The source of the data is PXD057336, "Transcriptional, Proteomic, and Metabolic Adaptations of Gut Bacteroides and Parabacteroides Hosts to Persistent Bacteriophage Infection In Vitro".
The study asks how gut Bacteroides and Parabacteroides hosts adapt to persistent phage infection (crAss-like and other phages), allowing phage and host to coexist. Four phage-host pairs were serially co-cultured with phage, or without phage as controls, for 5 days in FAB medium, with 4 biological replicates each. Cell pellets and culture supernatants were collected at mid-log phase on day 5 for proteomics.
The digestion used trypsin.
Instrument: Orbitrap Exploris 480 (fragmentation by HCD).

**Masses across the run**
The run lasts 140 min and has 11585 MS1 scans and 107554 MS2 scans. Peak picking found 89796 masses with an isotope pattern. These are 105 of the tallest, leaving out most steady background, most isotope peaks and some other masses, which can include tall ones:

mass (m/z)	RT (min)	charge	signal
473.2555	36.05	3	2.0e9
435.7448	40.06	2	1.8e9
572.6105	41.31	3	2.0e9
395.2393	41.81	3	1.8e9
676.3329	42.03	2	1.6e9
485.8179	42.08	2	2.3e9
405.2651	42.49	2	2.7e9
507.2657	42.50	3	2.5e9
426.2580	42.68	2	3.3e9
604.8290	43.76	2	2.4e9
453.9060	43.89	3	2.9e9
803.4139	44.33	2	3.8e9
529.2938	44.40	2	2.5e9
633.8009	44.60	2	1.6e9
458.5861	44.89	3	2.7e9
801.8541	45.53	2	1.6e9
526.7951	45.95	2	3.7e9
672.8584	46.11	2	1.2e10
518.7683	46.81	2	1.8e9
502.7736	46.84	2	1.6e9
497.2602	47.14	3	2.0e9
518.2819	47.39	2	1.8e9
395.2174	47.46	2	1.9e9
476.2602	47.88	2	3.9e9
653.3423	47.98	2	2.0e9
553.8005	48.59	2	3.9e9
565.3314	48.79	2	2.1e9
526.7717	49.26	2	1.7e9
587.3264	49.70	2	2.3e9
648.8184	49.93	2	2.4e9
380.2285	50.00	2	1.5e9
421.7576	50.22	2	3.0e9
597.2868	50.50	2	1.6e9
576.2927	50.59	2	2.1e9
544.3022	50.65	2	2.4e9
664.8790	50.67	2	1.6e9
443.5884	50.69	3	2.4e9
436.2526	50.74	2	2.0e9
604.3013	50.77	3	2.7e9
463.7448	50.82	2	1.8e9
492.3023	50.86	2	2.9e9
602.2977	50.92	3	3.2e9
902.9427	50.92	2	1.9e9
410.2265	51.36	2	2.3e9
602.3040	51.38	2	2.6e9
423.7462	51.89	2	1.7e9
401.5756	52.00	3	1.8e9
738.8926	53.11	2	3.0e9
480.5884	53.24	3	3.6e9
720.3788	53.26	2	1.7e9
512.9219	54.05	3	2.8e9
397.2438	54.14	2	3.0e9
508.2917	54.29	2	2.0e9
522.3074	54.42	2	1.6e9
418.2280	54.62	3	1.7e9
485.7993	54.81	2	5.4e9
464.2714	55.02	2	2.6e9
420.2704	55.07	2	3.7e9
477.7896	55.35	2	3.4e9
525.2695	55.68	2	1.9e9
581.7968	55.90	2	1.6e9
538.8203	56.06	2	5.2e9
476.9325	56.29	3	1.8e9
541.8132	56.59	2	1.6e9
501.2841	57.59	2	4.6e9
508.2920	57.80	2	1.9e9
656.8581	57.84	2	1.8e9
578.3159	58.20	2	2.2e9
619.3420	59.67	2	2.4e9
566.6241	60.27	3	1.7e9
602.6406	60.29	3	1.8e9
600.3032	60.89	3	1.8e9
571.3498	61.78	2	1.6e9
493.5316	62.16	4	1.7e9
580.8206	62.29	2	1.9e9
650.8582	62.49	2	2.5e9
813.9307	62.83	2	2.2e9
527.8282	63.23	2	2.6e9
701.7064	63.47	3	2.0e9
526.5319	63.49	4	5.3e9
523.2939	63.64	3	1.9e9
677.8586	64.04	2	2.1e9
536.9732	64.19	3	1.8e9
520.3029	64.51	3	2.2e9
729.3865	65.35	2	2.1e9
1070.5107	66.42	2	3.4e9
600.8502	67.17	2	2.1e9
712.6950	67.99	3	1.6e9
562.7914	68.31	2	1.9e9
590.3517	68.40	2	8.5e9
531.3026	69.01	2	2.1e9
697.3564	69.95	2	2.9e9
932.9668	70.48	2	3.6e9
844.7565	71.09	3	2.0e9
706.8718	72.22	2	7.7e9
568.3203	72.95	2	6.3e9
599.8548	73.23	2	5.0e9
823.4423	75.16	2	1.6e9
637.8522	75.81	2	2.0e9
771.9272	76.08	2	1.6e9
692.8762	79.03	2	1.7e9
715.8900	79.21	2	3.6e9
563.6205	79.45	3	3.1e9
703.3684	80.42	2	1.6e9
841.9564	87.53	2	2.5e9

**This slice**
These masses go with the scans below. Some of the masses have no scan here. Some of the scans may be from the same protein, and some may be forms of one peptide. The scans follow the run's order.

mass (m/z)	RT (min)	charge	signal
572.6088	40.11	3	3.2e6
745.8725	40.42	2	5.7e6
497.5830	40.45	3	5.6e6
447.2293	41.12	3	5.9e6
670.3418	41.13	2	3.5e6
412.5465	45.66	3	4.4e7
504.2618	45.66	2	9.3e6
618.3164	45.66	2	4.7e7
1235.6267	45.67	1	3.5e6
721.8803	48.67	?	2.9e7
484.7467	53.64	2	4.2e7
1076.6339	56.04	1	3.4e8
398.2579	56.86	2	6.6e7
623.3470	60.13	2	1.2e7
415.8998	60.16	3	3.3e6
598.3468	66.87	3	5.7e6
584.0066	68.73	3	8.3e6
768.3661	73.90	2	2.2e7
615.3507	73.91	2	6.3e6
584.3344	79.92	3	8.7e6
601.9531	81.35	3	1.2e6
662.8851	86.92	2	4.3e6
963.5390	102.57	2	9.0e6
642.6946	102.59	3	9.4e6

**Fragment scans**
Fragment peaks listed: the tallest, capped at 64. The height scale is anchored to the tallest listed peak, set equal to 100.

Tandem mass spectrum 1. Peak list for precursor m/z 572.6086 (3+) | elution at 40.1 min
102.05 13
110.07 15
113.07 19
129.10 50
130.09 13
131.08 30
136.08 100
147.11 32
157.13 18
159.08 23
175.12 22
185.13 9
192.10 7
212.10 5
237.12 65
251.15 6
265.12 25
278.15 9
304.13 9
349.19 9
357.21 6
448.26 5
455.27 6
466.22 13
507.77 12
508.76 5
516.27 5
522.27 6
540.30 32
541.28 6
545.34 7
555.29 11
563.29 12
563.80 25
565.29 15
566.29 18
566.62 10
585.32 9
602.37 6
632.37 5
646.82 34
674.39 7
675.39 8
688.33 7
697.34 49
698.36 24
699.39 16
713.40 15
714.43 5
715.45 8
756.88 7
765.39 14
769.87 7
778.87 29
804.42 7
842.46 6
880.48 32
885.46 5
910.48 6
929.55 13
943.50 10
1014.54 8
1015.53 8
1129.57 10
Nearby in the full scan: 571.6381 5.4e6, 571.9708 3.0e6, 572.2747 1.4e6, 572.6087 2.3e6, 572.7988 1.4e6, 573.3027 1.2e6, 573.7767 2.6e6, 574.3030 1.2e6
Matches: {"GTYTYDATEKHVAMK via the M+1 peak": "99%"}
Assigned peaks: 102.05 (imm. E) | 110.07 (imm. H) | 129.10 (y1-H2O) | 130.09 (y1-NH3) | 131.08 (a2) | 136.08 (imm. Y) | 147.11 (y1) | 159.08 (b2) | 237.12 (int(TY-CO)) | 265.12 (int(TY)) | 278.15 (y2) | 304.13 (b3-H2O) | 349.19 (y3) | 357.21 (y6 2+) | 448.26 (y4) | 507.77 (y9 2+) | 565.29 (y10 2+) | 585.32 (y5) | 646.82 (y11 2+) | 688.33 (y12-H2O 2+) | 697.34 (y12 2+) | 713.40 (y6) | 769.87 (y13-H2O 2+) | 778.87 (y13 2+) | 842.46 (y7) | 943.50 (y8) | 1014.54 (y9) | 1129.57 (y10)

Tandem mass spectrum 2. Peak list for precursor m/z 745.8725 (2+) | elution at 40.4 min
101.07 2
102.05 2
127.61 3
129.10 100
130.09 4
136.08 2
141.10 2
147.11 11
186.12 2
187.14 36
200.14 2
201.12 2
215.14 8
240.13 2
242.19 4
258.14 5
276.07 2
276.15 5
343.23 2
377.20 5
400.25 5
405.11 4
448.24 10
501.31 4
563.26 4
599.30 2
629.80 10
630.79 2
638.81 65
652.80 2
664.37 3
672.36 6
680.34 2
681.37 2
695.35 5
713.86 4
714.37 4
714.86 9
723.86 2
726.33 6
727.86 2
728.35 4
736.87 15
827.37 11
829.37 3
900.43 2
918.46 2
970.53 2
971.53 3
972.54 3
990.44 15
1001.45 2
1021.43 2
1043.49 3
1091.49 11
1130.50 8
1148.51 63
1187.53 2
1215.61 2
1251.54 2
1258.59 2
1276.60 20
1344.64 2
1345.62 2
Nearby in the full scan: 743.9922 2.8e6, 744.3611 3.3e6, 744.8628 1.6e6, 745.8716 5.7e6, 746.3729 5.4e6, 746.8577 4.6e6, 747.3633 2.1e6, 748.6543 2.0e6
Matches: {"TLKGTYTYDATEK": "99%"}
Assigned peaks: 102.05 (imm. E) | 129.10 (y1-H2O) | 130.09 (y1-NH3) | 136.08 (imm. Y) | 147.11 (y1) | 186.12 (int(KG)) | 187.14 (a2) | 215.14 (b2) | 242.19 (int(LK)) | 258.14 (y2-H2O) | 276.15 (y2) | 343.23 (b3) | 377.20 (y3) | 400.25 (b4) | 448.24 (y4) | 501.31 (b5) | 563.26 (y5) | 629.80 (y11-H2O 2+) | 638.81 (y11 2+) | 664.37 (b6) | 695.35 (y12 2+) | 726.33 (y6) | 736.87 (p-H2O 2+) | 827.37 (y7) | 990.44 (y8) | 1043.49 (b9) | 1091.49 (y9) | 1130.50 (y10-H2O) | 1148.51 (y10) | 1258.59 (y11-H2O) | 1276.60 (y11) | 1344.64 (b12)

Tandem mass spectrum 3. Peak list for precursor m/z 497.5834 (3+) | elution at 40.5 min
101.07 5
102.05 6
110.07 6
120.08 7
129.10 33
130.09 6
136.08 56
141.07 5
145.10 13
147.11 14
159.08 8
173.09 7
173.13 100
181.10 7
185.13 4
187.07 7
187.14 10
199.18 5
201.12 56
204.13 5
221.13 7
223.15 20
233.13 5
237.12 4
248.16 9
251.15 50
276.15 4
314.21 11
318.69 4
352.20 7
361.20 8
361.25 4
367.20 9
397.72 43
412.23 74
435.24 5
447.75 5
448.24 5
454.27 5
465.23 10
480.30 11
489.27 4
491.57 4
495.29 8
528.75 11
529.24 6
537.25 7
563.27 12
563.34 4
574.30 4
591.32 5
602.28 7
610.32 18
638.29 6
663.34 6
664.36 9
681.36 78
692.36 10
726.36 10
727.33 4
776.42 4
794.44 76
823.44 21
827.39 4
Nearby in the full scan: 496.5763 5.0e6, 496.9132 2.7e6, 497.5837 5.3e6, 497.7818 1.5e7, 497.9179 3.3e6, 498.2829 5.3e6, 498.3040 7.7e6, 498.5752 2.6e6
The same neutral mass as scan 2, in a different charge state and at about the same time. Recurring here: scan 2's b6, y1, y2, y4 and y5.
Matches: {"TLKGTYTYDATEK": "90%"}
Assigned peaks: 102.05 (imm. E) | 129.10 (y1-H2O) | 130.09 (y1-NH3) | 136.08 (imm. Y) | 147.11 (y1) | 187.14 (a2) | 276.15 (y2) | 448.24 (y4) | 491.57 (p-H2O 3+) | 537.25 (y9-H2O 2+) | 563.27 (y5) | 664.36 (b6)

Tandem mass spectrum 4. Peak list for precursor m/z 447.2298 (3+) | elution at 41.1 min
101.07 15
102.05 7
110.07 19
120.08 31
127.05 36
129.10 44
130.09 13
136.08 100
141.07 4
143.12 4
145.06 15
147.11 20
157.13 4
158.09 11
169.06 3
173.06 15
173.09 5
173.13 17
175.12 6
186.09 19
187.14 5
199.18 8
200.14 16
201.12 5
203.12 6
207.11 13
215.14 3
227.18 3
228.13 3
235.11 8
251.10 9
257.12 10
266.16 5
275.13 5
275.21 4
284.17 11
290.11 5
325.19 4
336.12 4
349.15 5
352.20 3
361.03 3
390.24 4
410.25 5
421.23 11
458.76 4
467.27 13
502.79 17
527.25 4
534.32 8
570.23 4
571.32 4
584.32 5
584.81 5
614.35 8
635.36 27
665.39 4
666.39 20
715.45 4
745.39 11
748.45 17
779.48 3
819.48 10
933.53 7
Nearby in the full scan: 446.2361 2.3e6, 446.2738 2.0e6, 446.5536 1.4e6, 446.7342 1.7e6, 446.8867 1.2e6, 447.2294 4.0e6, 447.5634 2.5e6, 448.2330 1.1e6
Matches: {"GDYANALTIHHK": "99%"}
Assigned peaks: 110.07 (imm. H) | 129.10 (y1-H2O) | 130.09 (y1-NH3) | 136.08 (imm. Y) | 145.06 (a2) | 147.11 (y1) | 158.09 (int(AN-CO)) | 173.06 (b2) | 186.09 (int(AN)) | 187.14 (int(LT-CO)) | 207.11 (int(YA-CO)) | 215.14 (int(LT)) | 235.11 (int(YA)) | 257.12 (int(ANA)) | 266.16 (y2-H2O) | 275.13 (int(HH)) | 284.17 (y2) | 336.12 (b3) | 349.15 (int(YAN)) | 410.25 (y7 2+) | 421.23 (y3) | 458.76 (y8-NH3 2+) | 467.27 (y8 2+) | 502.79 (y9 2+) | 534.32 (y4) | 584.32 (y10 2+) | 635.36 (y5) | 748.45 (y6) | 819.48 (y7) | 933.53 (y8)

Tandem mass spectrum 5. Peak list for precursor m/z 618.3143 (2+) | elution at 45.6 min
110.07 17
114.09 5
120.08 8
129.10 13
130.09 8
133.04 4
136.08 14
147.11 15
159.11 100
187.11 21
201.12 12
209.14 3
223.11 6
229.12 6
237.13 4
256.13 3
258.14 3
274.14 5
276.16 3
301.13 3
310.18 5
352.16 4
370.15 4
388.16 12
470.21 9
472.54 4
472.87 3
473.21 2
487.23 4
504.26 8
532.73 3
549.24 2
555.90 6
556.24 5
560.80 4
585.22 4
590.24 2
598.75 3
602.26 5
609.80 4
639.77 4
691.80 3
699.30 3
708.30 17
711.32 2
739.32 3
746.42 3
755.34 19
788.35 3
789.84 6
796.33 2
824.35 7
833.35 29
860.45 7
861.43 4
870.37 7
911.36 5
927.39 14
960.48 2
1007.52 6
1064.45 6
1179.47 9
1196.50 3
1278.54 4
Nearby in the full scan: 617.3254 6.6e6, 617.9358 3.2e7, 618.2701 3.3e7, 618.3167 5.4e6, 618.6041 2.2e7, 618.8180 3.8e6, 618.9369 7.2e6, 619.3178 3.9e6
Matches: {"DLFNKENVEK": "99%"}
Assigned peaks: 120.08 (imm. F) | 129.10 (y1-H2O) | 130.09 (y1-NH3) | 147.11 (y1) | 201.12 (a2) | 229.12 (b2) | 258.14 (y2-H2O) | 276.16 (y2) | 473.21 (b4-NH3) | 504.26 (y8 2+) | 560.80 (y9 2+) | 609.80 (p-NH3 2+) | 860.45 (y7) | 960.48 (b8) | 1007.52 (y8)

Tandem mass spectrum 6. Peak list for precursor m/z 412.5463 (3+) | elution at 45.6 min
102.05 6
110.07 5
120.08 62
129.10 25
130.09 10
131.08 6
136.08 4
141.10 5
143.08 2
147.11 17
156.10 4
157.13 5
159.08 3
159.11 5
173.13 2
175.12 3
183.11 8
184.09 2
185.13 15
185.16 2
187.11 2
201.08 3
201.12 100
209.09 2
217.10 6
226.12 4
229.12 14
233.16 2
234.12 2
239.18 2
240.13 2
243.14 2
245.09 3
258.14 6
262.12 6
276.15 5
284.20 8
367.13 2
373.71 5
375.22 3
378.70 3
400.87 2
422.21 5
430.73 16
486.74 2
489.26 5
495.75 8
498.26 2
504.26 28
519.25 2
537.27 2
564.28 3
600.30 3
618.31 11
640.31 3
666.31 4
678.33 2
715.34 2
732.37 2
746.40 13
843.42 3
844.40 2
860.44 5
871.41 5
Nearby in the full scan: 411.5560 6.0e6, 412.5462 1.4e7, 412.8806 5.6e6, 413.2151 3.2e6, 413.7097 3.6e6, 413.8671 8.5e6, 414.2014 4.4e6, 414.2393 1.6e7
Same neutral mass as scan 5, in a different charge state and at about the same time. Shared peaks include scan 5's b2, y1, y2, y7 and y8 2+.
Matches: {"DLFNKENVEK": "99%"}
Assigned peaks: 102.05 (imm. E) | 120.08 (imm. F) | 129.10 (y1-H2O) | 130.09 (y1-NH3) | 147.11 (y1) | 201.12 (a2) | 229.12 (b2) | 234.12 (int(FN-CO)) | 243.14 (int(NK)) | 258.14 (y2-H2O) | 262.12 (int(FN)) | 276.15 (y2) | 373.71 (y6 2+) | 375.22 (y3) | 422.21 (y7-NH3 2+) | 430.73 (y7 2+) | 489.26 (y4) | 495.75 (y8-NH3 2+) | 504.26 (y8 2+) | 519.25 (int(FNKE)) | 600.30 (y5-H2O) | 618.31 (y5) | 746.40 (y6) | 860.44 (y7)

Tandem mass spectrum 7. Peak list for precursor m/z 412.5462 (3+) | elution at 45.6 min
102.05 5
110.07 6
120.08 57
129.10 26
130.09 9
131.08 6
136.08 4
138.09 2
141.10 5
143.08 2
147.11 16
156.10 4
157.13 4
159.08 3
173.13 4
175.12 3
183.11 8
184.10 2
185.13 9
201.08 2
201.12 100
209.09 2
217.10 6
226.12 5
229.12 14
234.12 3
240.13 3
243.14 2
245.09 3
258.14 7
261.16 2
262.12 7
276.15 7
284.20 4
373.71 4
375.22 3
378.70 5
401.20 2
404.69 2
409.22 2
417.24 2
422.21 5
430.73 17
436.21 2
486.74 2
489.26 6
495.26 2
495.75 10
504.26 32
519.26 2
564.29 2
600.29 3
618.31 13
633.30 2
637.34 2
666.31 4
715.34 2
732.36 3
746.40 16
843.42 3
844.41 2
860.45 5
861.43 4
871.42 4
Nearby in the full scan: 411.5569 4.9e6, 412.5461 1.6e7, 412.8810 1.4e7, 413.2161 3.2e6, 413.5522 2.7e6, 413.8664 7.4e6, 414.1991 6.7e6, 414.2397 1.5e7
Same precursor as scan 6 and at about the same time. Recurring here: scan 6's y3, y4, y5, y6, y6 2+, y7, y7 2+ and y8 2+.
Matches: {"DLFNKENVEK": "99%"}
Assigned peaks: 102.05 (imm. E) | 120.08 (imm. F) | 129.10 (y1-H2O) | 130.09 (y1-NH3) | 147.11 (y1) | 201.12 (a2) | 229.12 (b2) | 234.12 (int(FN-CO)) | 243.14 (int(NK)) | 258.14 (y2-H2O) | 262.12 (int(FN)) | 276.15 (y2) | 373.71 (y6 2+) | 375.22 (y3) | 422.21 (y7-NH3 2+) | 430.73 (y7 2+) | 489.26 (y4) | 495.26 (y8-H2O 2+) | 495.75 (y8-NH3 2+) | 504.26 (y8 2+) | 519.26 (int(FNKE)) | 600.29 (y5-H2O) | 618.31 (y5) | 746.40 (y6) | 843.42 (y7-NH3) | 860.45 (y7)

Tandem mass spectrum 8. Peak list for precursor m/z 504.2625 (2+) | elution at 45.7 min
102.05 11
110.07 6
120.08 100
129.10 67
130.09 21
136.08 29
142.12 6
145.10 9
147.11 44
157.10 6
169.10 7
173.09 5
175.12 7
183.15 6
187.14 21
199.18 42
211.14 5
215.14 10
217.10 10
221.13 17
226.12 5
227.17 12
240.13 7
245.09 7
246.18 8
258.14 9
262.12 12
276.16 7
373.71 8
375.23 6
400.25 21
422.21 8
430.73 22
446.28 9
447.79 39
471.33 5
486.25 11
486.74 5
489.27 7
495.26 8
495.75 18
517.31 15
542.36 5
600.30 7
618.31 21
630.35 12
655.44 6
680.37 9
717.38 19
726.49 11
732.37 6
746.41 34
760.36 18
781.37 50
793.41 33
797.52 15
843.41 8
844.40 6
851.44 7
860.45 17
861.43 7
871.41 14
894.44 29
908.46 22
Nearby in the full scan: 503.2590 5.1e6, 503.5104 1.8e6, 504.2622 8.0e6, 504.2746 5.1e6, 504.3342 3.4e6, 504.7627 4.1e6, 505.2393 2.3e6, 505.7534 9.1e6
Relative to scan 5, the neutral mass is about 228.10 Da lighter. The two peak together, so the shorter may have broken off the longer in the ion source. Shared peaks include scan 5's y1, y2 and y7. Moved by the same mass: that scan's b8 to 732.37 (b6 here).
Matches: {"FNKENVEK": "99%"}
Assigned peaks: 102.05 (imm. E) | 120.08 (imm. F) | 129.10 (y1-H2O) | 130.09 (y1-NH3) | 147.11 (y1) | 245.09 (b2-NH3) | 258.14 (y2-H2O) | 262.12 (b2) | 276.16 (y2) | 373.71 (y6 2+) | 375.23 (y3) | 422.21 (b7-H2O 2+) | 430.73 (y7 2+) | 489.27 (y4) | 495.75 (p-NH3 2+) | 600.30 (y5-H2O) | 618.31 (y5) | 732.37 (b6) | 746.41 (y6) | 860.45 (y7)

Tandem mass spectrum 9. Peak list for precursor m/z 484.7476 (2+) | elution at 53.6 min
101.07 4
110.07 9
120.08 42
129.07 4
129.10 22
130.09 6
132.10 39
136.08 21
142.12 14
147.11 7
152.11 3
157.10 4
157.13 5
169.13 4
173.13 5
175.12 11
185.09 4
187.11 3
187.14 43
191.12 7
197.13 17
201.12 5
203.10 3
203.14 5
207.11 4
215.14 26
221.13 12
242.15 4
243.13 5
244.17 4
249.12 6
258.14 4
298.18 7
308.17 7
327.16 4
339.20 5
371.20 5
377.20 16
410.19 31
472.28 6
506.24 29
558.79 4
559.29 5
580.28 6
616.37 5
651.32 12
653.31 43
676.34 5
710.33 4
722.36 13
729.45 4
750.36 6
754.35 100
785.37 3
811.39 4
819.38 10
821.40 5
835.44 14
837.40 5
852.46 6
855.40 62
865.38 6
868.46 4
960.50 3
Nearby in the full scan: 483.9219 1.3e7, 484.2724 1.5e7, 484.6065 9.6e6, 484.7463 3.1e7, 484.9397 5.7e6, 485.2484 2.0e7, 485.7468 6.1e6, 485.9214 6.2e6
Matches: {"ITTFEAMR": "99%"}
Assigned peaks: 120.08 (imm. F) | 175.12 (y1) | 185.09 (int(TT-H2O)) | 187.14 (a2) | 197.13 (b2-H2O) | 203.10 (int(TT)) | 215.14 (b2) | 221.13 (int(TF-CO)) | 249.12 (int(TF)) | 298.18 (b3-H2O) | 327.16 (y5 2+) | 377.20 (y3) | 506.24 (y4) | 653.31 (y5) | 754.35 (y6) | 855.40 (y7)
Likely also present: AVHGTNAALKEVGAL, charge 3, m/z 484.27; its peaks: 132.10 (y1) | 203.14 (y2) | 308.17 (b3) | 580.28 (b6) | 616.37 (y6) | 651.32 (b7) | 722.36 (b8) | 729.45 (y7) | 835.44 (b9)

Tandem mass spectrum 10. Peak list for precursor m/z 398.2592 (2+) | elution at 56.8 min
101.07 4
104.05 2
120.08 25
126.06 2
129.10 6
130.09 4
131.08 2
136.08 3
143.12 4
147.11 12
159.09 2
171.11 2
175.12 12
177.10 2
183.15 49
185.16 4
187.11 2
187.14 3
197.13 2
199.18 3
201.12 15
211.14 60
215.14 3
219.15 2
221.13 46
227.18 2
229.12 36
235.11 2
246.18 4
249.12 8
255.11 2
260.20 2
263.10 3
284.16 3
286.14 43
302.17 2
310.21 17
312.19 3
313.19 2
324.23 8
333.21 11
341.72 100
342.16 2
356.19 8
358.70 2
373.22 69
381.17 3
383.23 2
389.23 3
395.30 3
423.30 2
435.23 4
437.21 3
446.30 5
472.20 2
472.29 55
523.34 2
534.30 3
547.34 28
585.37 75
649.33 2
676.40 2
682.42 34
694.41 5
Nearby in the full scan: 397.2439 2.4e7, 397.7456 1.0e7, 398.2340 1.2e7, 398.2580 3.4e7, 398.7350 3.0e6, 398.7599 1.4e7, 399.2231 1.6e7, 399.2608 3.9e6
Matches: {"LPLVPTR": "99%"}
Assigned peaks: 175.12 (y1) | 183.15 (a2) | 197.13 (int(VP)) | 211.14 (b2) | 310.21 (int(PLV)) | 324.23 (b3) | 341.72 (y6 2+) | 356.19 (y3-NH3) | 373.22 (y3) | 395.30 (a4) | 423.30 (b4) | 472.29 (y4) | 585.37 (y5) | 682.42 (y6)

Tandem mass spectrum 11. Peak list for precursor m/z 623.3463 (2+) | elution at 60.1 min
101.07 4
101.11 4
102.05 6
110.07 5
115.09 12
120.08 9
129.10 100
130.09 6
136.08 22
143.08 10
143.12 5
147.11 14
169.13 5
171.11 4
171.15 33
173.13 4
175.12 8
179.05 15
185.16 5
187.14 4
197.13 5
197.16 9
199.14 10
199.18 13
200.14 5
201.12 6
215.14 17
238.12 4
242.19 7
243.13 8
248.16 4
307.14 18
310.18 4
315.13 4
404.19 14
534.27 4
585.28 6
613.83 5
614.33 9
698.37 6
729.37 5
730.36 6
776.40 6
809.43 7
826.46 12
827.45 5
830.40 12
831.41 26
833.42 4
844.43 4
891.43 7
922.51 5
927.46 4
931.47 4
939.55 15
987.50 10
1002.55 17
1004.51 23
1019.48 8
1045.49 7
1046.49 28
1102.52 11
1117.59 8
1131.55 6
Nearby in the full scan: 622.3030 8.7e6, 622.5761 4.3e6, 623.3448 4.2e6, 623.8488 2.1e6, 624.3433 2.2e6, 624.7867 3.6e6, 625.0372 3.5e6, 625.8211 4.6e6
Matches: {"KILDELNIKC[Carbamidomethyl]": "99%"}
Assigned peaks: 101.11 (a1) | 102.05 (imm. E) | 179.05 (y1) | 242.19 (b2) | 307.14 (y2) | 534.27 (y4) | 776.40 (y6) | 826.46 (b7) | 891.43 (y7) | 939.55 (b8) | 1004.51 (y8) | 1117.59 (y9)

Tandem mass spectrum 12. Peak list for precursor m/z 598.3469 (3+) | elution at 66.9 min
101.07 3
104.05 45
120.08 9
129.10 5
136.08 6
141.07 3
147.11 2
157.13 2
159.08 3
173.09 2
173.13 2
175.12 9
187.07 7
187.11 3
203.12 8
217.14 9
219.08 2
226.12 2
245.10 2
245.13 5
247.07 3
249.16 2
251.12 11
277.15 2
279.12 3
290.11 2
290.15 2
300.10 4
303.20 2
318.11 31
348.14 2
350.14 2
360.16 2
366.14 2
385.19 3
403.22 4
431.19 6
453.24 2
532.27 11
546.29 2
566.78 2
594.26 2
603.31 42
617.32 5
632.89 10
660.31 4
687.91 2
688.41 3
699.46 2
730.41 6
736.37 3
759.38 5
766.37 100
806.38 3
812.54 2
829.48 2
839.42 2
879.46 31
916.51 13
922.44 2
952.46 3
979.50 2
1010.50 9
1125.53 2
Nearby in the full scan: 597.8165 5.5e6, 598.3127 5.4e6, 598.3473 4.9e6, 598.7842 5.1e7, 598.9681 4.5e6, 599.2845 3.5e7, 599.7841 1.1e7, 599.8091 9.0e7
Matches: {"EASLQPQNIIVKPSLR": "90%"}
Assigned peaks: 101.07 (imm. Q) | 173.09 (a2) | 175.12 (y1) | 632.89 (y11 2+) | 687.91 (y12-H2O 2+) | 688.41 (y12-NH3 2+) | 699.46 (y6) | 736.37 (b7-H2O) | 812.54 (y7)
Likely also present: ADMLYAEIDR, charge 2, m/z 598.78; its peaks: 187.07 (b2) | 290.15 (y2) | 318.11 (b3) | 431.19 (b4) | 532.27 (y4) | 594.26 (b5) | 603.31 (y5) | 766.37 (y6) | 879.46 (y7) | 1010.50 (y8) | 1125.53 (y9)

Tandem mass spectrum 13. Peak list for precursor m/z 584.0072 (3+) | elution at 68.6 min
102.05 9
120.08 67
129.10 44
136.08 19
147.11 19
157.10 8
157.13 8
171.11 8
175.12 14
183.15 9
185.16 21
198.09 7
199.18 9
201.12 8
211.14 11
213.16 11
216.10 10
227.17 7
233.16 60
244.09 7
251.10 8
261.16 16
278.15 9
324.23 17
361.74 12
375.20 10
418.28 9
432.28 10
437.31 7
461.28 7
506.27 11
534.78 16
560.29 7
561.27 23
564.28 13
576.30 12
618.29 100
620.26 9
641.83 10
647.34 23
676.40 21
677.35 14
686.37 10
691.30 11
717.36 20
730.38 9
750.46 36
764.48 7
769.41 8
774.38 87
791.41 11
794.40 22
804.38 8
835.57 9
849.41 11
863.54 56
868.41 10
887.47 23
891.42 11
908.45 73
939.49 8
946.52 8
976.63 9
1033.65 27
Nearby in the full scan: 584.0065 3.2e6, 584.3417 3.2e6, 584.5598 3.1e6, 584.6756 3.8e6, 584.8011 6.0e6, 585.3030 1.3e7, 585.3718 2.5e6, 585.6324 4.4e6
Matches: {"VNGRIPILLGVGGNNTR": "90%"}
Assigned peaks: 175.12 (y1) | 324.23 (int(IPI)) | 432.28 (b8 2+) | 437.31 (int(IPIL)) | 561.27 (y5) | 618.29 (y6) | 717.36 (y7) | 750.46 (b7) | 774.38 (y8) | 863.54 (b8) | 887.47 (y9) | 976.63 (b9) | 1033.65 (b10)
Likely also present: FINFADVQSK, charge 2, m/z 584.80; its peaks: 147.11 (y1) | 261.16 (b2) | 375.20 (b3) | 576.30 (y5) | 647.34 (y6) | 794.40 (y7) | 908.45 (y8)

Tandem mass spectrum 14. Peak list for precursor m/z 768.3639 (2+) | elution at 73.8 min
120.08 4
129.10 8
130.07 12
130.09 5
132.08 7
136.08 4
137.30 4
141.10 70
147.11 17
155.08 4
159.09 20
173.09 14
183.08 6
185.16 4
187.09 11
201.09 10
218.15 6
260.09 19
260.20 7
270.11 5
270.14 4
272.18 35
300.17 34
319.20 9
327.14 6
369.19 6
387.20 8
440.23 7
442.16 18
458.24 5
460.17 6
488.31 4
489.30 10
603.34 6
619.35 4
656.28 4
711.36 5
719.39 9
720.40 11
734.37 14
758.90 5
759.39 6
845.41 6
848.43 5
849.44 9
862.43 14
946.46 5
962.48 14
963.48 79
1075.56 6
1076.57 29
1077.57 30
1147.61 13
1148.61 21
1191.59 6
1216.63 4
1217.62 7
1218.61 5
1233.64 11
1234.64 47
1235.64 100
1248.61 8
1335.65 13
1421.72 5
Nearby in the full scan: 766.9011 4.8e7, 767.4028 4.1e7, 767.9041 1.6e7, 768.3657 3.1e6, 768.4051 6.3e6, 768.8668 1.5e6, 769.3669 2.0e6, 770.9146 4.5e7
Matches: {"EASGDITQMDDIIK": "99%"}
Assigned peaks: 129.10 (y1-H2O) | 130.09 (y1-NH3) | 147.11 (y1) | 173.09 (a2) | 183.08 (b2-H2O) | 201.09 (b2) | 260.09 (int(SGD)) | 260.20 (y2) | 270.11 (b3-H2O) | 442.16 (b5-H2O) | 460.17 (b5) | 488.31 (y4) | 656.28 (b7-H2O) | 734.37 (y6) | 845.41 (y7-NH3) | 862.43 (y7) | 946.46 (y8-NH3) | 963.48 (y8) | 1076.57 (y9) | 1077.57 (y9 iso1) | 1191.59 (y10) | 1248.61 (y11) | 1335.65 (y12)
Likely also present: IWSALNETEGLTAK, charge 2, m/z 766.90; its peaks: 218.15 (y2) | 300.17 (b2) | 319.20 (y3) | 387.20 (b3) | 458.24 (b4) | 489.30 (y5) | 719.39 (y7) | 848.43 (y8) | 962.48 (y9) | 1075.56 (y10) | 1233.64 (y12)

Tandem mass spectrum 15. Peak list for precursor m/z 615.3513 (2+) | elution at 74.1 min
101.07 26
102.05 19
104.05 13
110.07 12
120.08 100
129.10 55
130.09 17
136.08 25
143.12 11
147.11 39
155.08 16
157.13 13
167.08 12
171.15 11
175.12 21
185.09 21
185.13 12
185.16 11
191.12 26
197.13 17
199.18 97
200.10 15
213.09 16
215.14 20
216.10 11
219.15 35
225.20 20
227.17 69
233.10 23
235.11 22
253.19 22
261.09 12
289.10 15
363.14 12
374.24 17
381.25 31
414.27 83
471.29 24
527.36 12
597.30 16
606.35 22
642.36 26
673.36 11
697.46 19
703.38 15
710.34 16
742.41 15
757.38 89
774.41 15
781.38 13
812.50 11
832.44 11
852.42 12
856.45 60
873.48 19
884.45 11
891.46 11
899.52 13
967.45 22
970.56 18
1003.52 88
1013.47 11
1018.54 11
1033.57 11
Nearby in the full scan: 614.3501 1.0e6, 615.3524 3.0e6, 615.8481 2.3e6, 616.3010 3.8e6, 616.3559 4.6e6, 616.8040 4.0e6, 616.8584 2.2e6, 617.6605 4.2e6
Matches: {"LLFVDGNPAGVK": "90%"}
Assigned peaks: 120.08 (imm. F) | 129.10 (y1-H2O) | 130.09 (y1-NH3) | 147.11 (y1) | 199.18 (a2) | 227.17 (b2) | 374.24 (b3) | 471.29 (y5) | 606.35 (p-H2O 2+) | 642.36 (y7) | 757.38 (y8) | 856.45 (b8) | 1003.52 (y10)

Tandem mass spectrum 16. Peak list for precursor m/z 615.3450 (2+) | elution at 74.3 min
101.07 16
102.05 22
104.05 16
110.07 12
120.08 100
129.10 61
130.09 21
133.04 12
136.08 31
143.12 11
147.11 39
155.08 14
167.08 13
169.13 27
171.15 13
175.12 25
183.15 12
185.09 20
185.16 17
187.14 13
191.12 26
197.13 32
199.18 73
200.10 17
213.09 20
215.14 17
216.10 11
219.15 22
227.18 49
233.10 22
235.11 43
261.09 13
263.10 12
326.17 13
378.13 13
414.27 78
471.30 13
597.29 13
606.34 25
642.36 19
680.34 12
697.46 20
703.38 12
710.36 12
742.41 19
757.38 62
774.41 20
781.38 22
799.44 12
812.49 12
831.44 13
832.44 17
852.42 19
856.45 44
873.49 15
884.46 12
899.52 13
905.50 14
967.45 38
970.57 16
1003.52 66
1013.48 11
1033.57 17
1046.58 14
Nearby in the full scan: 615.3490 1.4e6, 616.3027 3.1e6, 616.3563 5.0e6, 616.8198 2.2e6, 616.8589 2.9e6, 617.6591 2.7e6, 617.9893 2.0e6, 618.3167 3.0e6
Same precursor as scan 15 and at about the same time. The peaks in common include that scan's b2, b8, y1, y5, y7, y8 and y10.
Matches: {"LLFVDGNPAGVK": "99%"}
Assigned peaks: 120.08 (imm. F) | 129.10 (y1-H2O) | 130.09 (y1-NH3) | 147.11 (y1) | 199.18 (a2) | 227.18 (b2) | 471.30 (y5) | 606.34 (p-H2O 2+) | 642.36 (y7) | 757.38 (y8) | 856.45 (b8) | 1003.52 (y10)

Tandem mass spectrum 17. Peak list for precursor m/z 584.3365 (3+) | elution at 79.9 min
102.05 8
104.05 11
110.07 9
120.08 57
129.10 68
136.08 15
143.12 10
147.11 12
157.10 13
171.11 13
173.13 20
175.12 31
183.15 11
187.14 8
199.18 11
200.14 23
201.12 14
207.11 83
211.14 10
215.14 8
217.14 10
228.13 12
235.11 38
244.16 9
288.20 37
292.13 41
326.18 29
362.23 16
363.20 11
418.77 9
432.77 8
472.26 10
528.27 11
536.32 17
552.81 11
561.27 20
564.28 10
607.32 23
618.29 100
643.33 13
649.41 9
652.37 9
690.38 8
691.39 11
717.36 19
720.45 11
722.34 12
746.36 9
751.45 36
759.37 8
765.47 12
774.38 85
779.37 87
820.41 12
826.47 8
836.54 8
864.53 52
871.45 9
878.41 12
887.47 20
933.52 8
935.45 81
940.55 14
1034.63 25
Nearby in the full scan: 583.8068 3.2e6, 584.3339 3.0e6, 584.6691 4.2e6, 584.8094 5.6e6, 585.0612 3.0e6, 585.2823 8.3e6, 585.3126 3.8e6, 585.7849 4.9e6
Against scan 13, the neutral mass is about 0.99 Da heavier. Recurring here: scan 13's y1, y5, y6, y7, y8 and y9. Moved by the same mass, divided by the ion's charge: that scan's b7 to 751.45, b8 to 864.53, b8 2+ to 432.77, b10 to 1034.63.
Matches: {"VN[Deamidated]GRIPILLGVGGNNTR": "90%"}
Assigned peaks: 175.12 (y1) | 432.77 (b8 2+) | 561.27 (y5) | 618.29 (y6) | 717.36 (y7) | 751.45 (b7) | 774.38 (y8) | 826.47 (y16 2+) | 864.53 (b8) | 887.47 (y9) | 1034.63 (b10)

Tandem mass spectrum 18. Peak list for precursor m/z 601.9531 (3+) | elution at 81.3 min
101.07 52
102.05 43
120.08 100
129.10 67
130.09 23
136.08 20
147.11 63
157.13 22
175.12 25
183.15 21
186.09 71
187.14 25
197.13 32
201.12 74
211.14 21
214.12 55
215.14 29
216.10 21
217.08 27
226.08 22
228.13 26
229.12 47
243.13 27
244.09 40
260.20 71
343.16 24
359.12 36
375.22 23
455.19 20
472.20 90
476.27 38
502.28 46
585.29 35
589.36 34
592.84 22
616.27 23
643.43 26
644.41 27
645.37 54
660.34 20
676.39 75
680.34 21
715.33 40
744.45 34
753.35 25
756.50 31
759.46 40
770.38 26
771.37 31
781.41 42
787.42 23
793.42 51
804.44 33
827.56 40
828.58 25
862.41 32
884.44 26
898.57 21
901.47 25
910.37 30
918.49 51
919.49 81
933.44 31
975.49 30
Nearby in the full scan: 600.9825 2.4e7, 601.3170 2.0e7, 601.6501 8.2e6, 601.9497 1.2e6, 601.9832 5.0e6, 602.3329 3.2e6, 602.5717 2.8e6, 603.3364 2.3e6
Matches: not identified
Several fragments fit a peptide of similar m/z: IDNEIGQINQSLTDLK, charge 3, m/z 600.98; its peaks: 147.11 (y1) | 229.12 (b2) | 260.20 (y2) | 343.16 (b3) | 375.22 (y3) | 472.20 (b4) | 476.27 (y4) | 585.29 (b5) | 589.36 (y5) | 676.39 (y6) | 804.44 (y7) | 918.49 (y8)

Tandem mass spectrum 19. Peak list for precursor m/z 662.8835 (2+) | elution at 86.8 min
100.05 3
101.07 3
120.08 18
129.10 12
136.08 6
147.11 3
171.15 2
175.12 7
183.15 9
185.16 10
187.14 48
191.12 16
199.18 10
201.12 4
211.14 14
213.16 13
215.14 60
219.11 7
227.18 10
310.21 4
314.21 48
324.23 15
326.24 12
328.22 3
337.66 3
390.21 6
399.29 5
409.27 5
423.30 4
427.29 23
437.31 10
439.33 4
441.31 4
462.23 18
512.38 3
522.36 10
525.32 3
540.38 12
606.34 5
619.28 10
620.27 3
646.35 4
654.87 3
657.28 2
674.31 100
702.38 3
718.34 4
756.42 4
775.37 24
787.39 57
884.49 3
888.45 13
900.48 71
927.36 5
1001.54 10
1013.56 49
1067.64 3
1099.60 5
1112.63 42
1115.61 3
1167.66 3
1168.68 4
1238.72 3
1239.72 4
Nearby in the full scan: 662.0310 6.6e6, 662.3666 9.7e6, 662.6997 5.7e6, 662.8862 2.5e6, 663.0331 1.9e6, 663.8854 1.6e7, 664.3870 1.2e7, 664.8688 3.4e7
Matches: {"IPILLGVGGN[Deamidated]NTR": "85%", "other": "15%"}
Assigned peaks: 175.12 (y1) | 183.15 (a2) | 211.14 (b2) | 324.23 (b3) | 390.21 (y3) | 437.31 (b4) | 606.34 (y12 2+) | 619.28 (y6) | 718.34 (y7) | 775.37 (y8) | 888.45 (y9) | 1001.54 (y10)

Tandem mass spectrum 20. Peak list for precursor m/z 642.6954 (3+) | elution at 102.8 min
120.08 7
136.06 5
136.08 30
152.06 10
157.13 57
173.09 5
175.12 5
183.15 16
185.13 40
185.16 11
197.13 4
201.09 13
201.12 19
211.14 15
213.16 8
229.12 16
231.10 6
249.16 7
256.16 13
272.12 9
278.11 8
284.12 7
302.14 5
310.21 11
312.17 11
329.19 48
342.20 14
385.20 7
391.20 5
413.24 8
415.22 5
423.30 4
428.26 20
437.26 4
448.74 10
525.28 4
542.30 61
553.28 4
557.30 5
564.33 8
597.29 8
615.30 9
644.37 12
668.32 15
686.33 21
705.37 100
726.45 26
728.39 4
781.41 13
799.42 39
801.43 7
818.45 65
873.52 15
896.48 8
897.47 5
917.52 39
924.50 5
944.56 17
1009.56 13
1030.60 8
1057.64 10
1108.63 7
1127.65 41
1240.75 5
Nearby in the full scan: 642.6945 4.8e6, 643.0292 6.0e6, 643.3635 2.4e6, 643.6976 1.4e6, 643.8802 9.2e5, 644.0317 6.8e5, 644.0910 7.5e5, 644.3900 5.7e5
Matches: {"AIAEATELPIVLYNVPGR": "99%"}
Assigned peaks: 136.08 (imm. Y) | 157.13 (a2) | 173.09 (int(AT)) | 175.12 (y1) | 183.15 (int(LP-CO)) | 185.13 (b2) | 185.16 (int(IV-CO)) | 197.13 (int(VP)) | 201.09 (int(AE)) | 211.14 (int(LP)) | 213.16 (int(IV)) | 231.10 (int(TE)) | 256.16 (b3) | 272.12 (int(AEA)) | 278.11 (int(YN)) | 284.12 (int(EAT-H2O)) | 302.14 (int(EAT)) | 310.21 (int(PIV)) | 312.17 (y3-NH3) | 329.19 (y3) | 385.20 (b4) | 391.20 (int(LYN)) | 415.22 (int(ATEL)) | 423.30 (int(LPIV)) | 428.26 (y4) | 525.28 (y5-NH3) | 542.30 (y5) | 557.30 (b6) | 564.33 (y10 2+) | 668.32 (b7-H2O) | 686.33 (b7) | 705.37 (y6) | 781.41 (b8-H2O) | 799.42 (b8) | 801.43 (y7-NH3) | 818.45 (y7) | 917.52 (y8) | 1009.56 (b10) | 1030.60 (y9) | 1108.63 (b11) | 1127.65 (y10) | 1240.75 (y11)
Likely also present: DILAFPQLIQK, charge 2, m/z 643.38; its peaks: 229.12 (b2) | 342.20 (b3) | 413.24 (b4) | 726.45 (y6) | 873.52 (y7) | 944.56 (y8) | 1057.64 (y9)

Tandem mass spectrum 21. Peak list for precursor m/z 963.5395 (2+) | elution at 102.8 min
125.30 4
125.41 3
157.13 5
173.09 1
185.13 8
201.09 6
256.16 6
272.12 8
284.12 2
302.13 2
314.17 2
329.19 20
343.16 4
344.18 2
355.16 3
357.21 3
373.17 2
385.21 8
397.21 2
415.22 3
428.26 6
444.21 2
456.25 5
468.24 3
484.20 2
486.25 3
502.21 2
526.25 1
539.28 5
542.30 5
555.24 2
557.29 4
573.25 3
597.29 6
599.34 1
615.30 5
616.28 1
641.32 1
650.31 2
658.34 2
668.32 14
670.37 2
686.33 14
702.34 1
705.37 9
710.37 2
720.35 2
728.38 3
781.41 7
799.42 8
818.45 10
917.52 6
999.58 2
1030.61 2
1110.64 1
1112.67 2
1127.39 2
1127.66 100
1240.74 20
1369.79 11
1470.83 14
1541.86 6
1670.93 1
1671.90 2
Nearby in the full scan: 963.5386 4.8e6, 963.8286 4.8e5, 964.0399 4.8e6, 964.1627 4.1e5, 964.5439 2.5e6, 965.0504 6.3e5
The same neutral mass as scan 20, in a different charge state and at about the same time. Recurring here: scan 20's y3, y5, y6, y7, y8, y9, y10 and y11.
Matches: {"AIAEATELPIVLYNVPGR": "99%"}
Assigned peaks: 157.13 (a2) | 173.09 (int(AT)) | 185.13 (b2) | 201.09 (int(AE)) | 256.16 (b3) | 272.12 (int(AEA)) | 284.12 (int(EAT-H2O)) | 302.13 (int(EAT)) | 314.17 (int(IAE)) | 329.19 (y3) | 344.18 (int(TEL)) | 357.21 (a4) | 373.17 (int(AEAT)) | 385.21 (b4) | 415.22 (int(ATEL)) | 456.25 (b5) | 539.28 (b6-H2O) | 542.30 (y5) | 557.29 (b6) | 658.34 (a7) | 668.32 (b7-H2O) | 686.33 (b7) | 705.37 (y6) | 781.41 (b8-H2O) | 799.42 (b8) | 818.45 (y7) | 917.52 (y8) | 1030.61 (y9) | 1110.64 (y10-NH3) | 1127.66 (y10) | 1240.74 (y11) | 1369.79 (y12) | 1470.83 (y13) | 1541.86 (y14)

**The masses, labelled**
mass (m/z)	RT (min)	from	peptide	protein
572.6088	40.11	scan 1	GTYTYDATEKHVAMK via the M+1 peak	DUF4923 domain-containing protein (A0A6N2UG31)
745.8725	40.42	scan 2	TLKGTYTYDATEK	DUF4923 domain-containing protein (A0A6N2UG31)
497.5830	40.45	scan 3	TLKGTYTYDATEK	DUF4923 domain-containing protein (A0A6N2UG31)
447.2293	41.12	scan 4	GDYANALTIHHK	dapA
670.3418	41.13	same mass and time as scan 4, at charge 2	GDYANALTIHHK	dapA
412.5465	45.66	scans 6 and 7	DLFNKENVEK	DUF4923 domain-containing protein (A0A6N2UG31)
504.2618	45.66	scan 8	FNKENVEK	DUF4923 domain-containing protein (A0A6N2UG31)
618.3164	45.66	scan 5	DLFNKENVEK	DUF4923 domain-containing protein (A0A6N2UG31)
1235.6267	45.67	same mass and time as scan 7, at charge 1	DLFNKENVEK	DUF4923 domain-containing protein (A0A6N2UG31)
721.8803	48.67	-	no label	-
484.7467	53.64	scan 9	ITTFEAMR	dapA
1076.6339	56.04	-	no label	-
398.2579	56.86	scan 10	LPLVPTR	dapA
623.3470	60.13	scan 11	KILDELNIKC[Carbamidomethyl]	dapA
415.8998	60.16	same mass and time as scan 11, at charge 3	KILDELNIKC[Carbamidomethyl]	dapA
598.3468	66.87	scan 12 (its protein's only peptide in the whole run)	EASLQPQNIIVKPSLR	uxaC (rests on one peptide)
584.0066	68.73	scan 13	VNGRIPILLGVGGNNTR	dapA
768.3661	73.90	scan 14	EASGDITQMDDIIK	dapA
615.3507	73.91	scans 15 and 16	LLFVDGNPAGVK	dapA
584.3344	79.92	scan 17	VN[Deamidated]GRIPILLGVGGNNTR	dapA
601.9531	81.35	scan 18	no label	-
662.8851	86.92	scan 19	IPILLGVGGN[Deamidated]NTR	dapA
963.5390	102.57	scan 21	AIAEATELPIVLYNVPGR	dapA
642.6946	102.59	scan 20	AIAEATELPIVLYNVPGR	dapA

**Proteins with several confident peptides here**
- Scans 1, 2, 3, 5, 6, 7 and 8: 4 peptides of DUF4923 domain-containing protein (BILFYP9_02085, A0A6N2UG31, Bacteroides intestinalis). These scans cover residues 28-37 and 117-134 of its 200 residues.
- Scans 4, 9, 10, 11, 13, 14, 15, 16, 17, 19, 20 and 21: 9 peptides of 4-hydroxy-tetrahydrodipicolinate synthase (dapA, A0A415AFR5, Bacteroides intestinalis). These scans cover residues 71-87, 125-142, 167-180, 229-240, 247-258 and 273-297 of its 297 residues.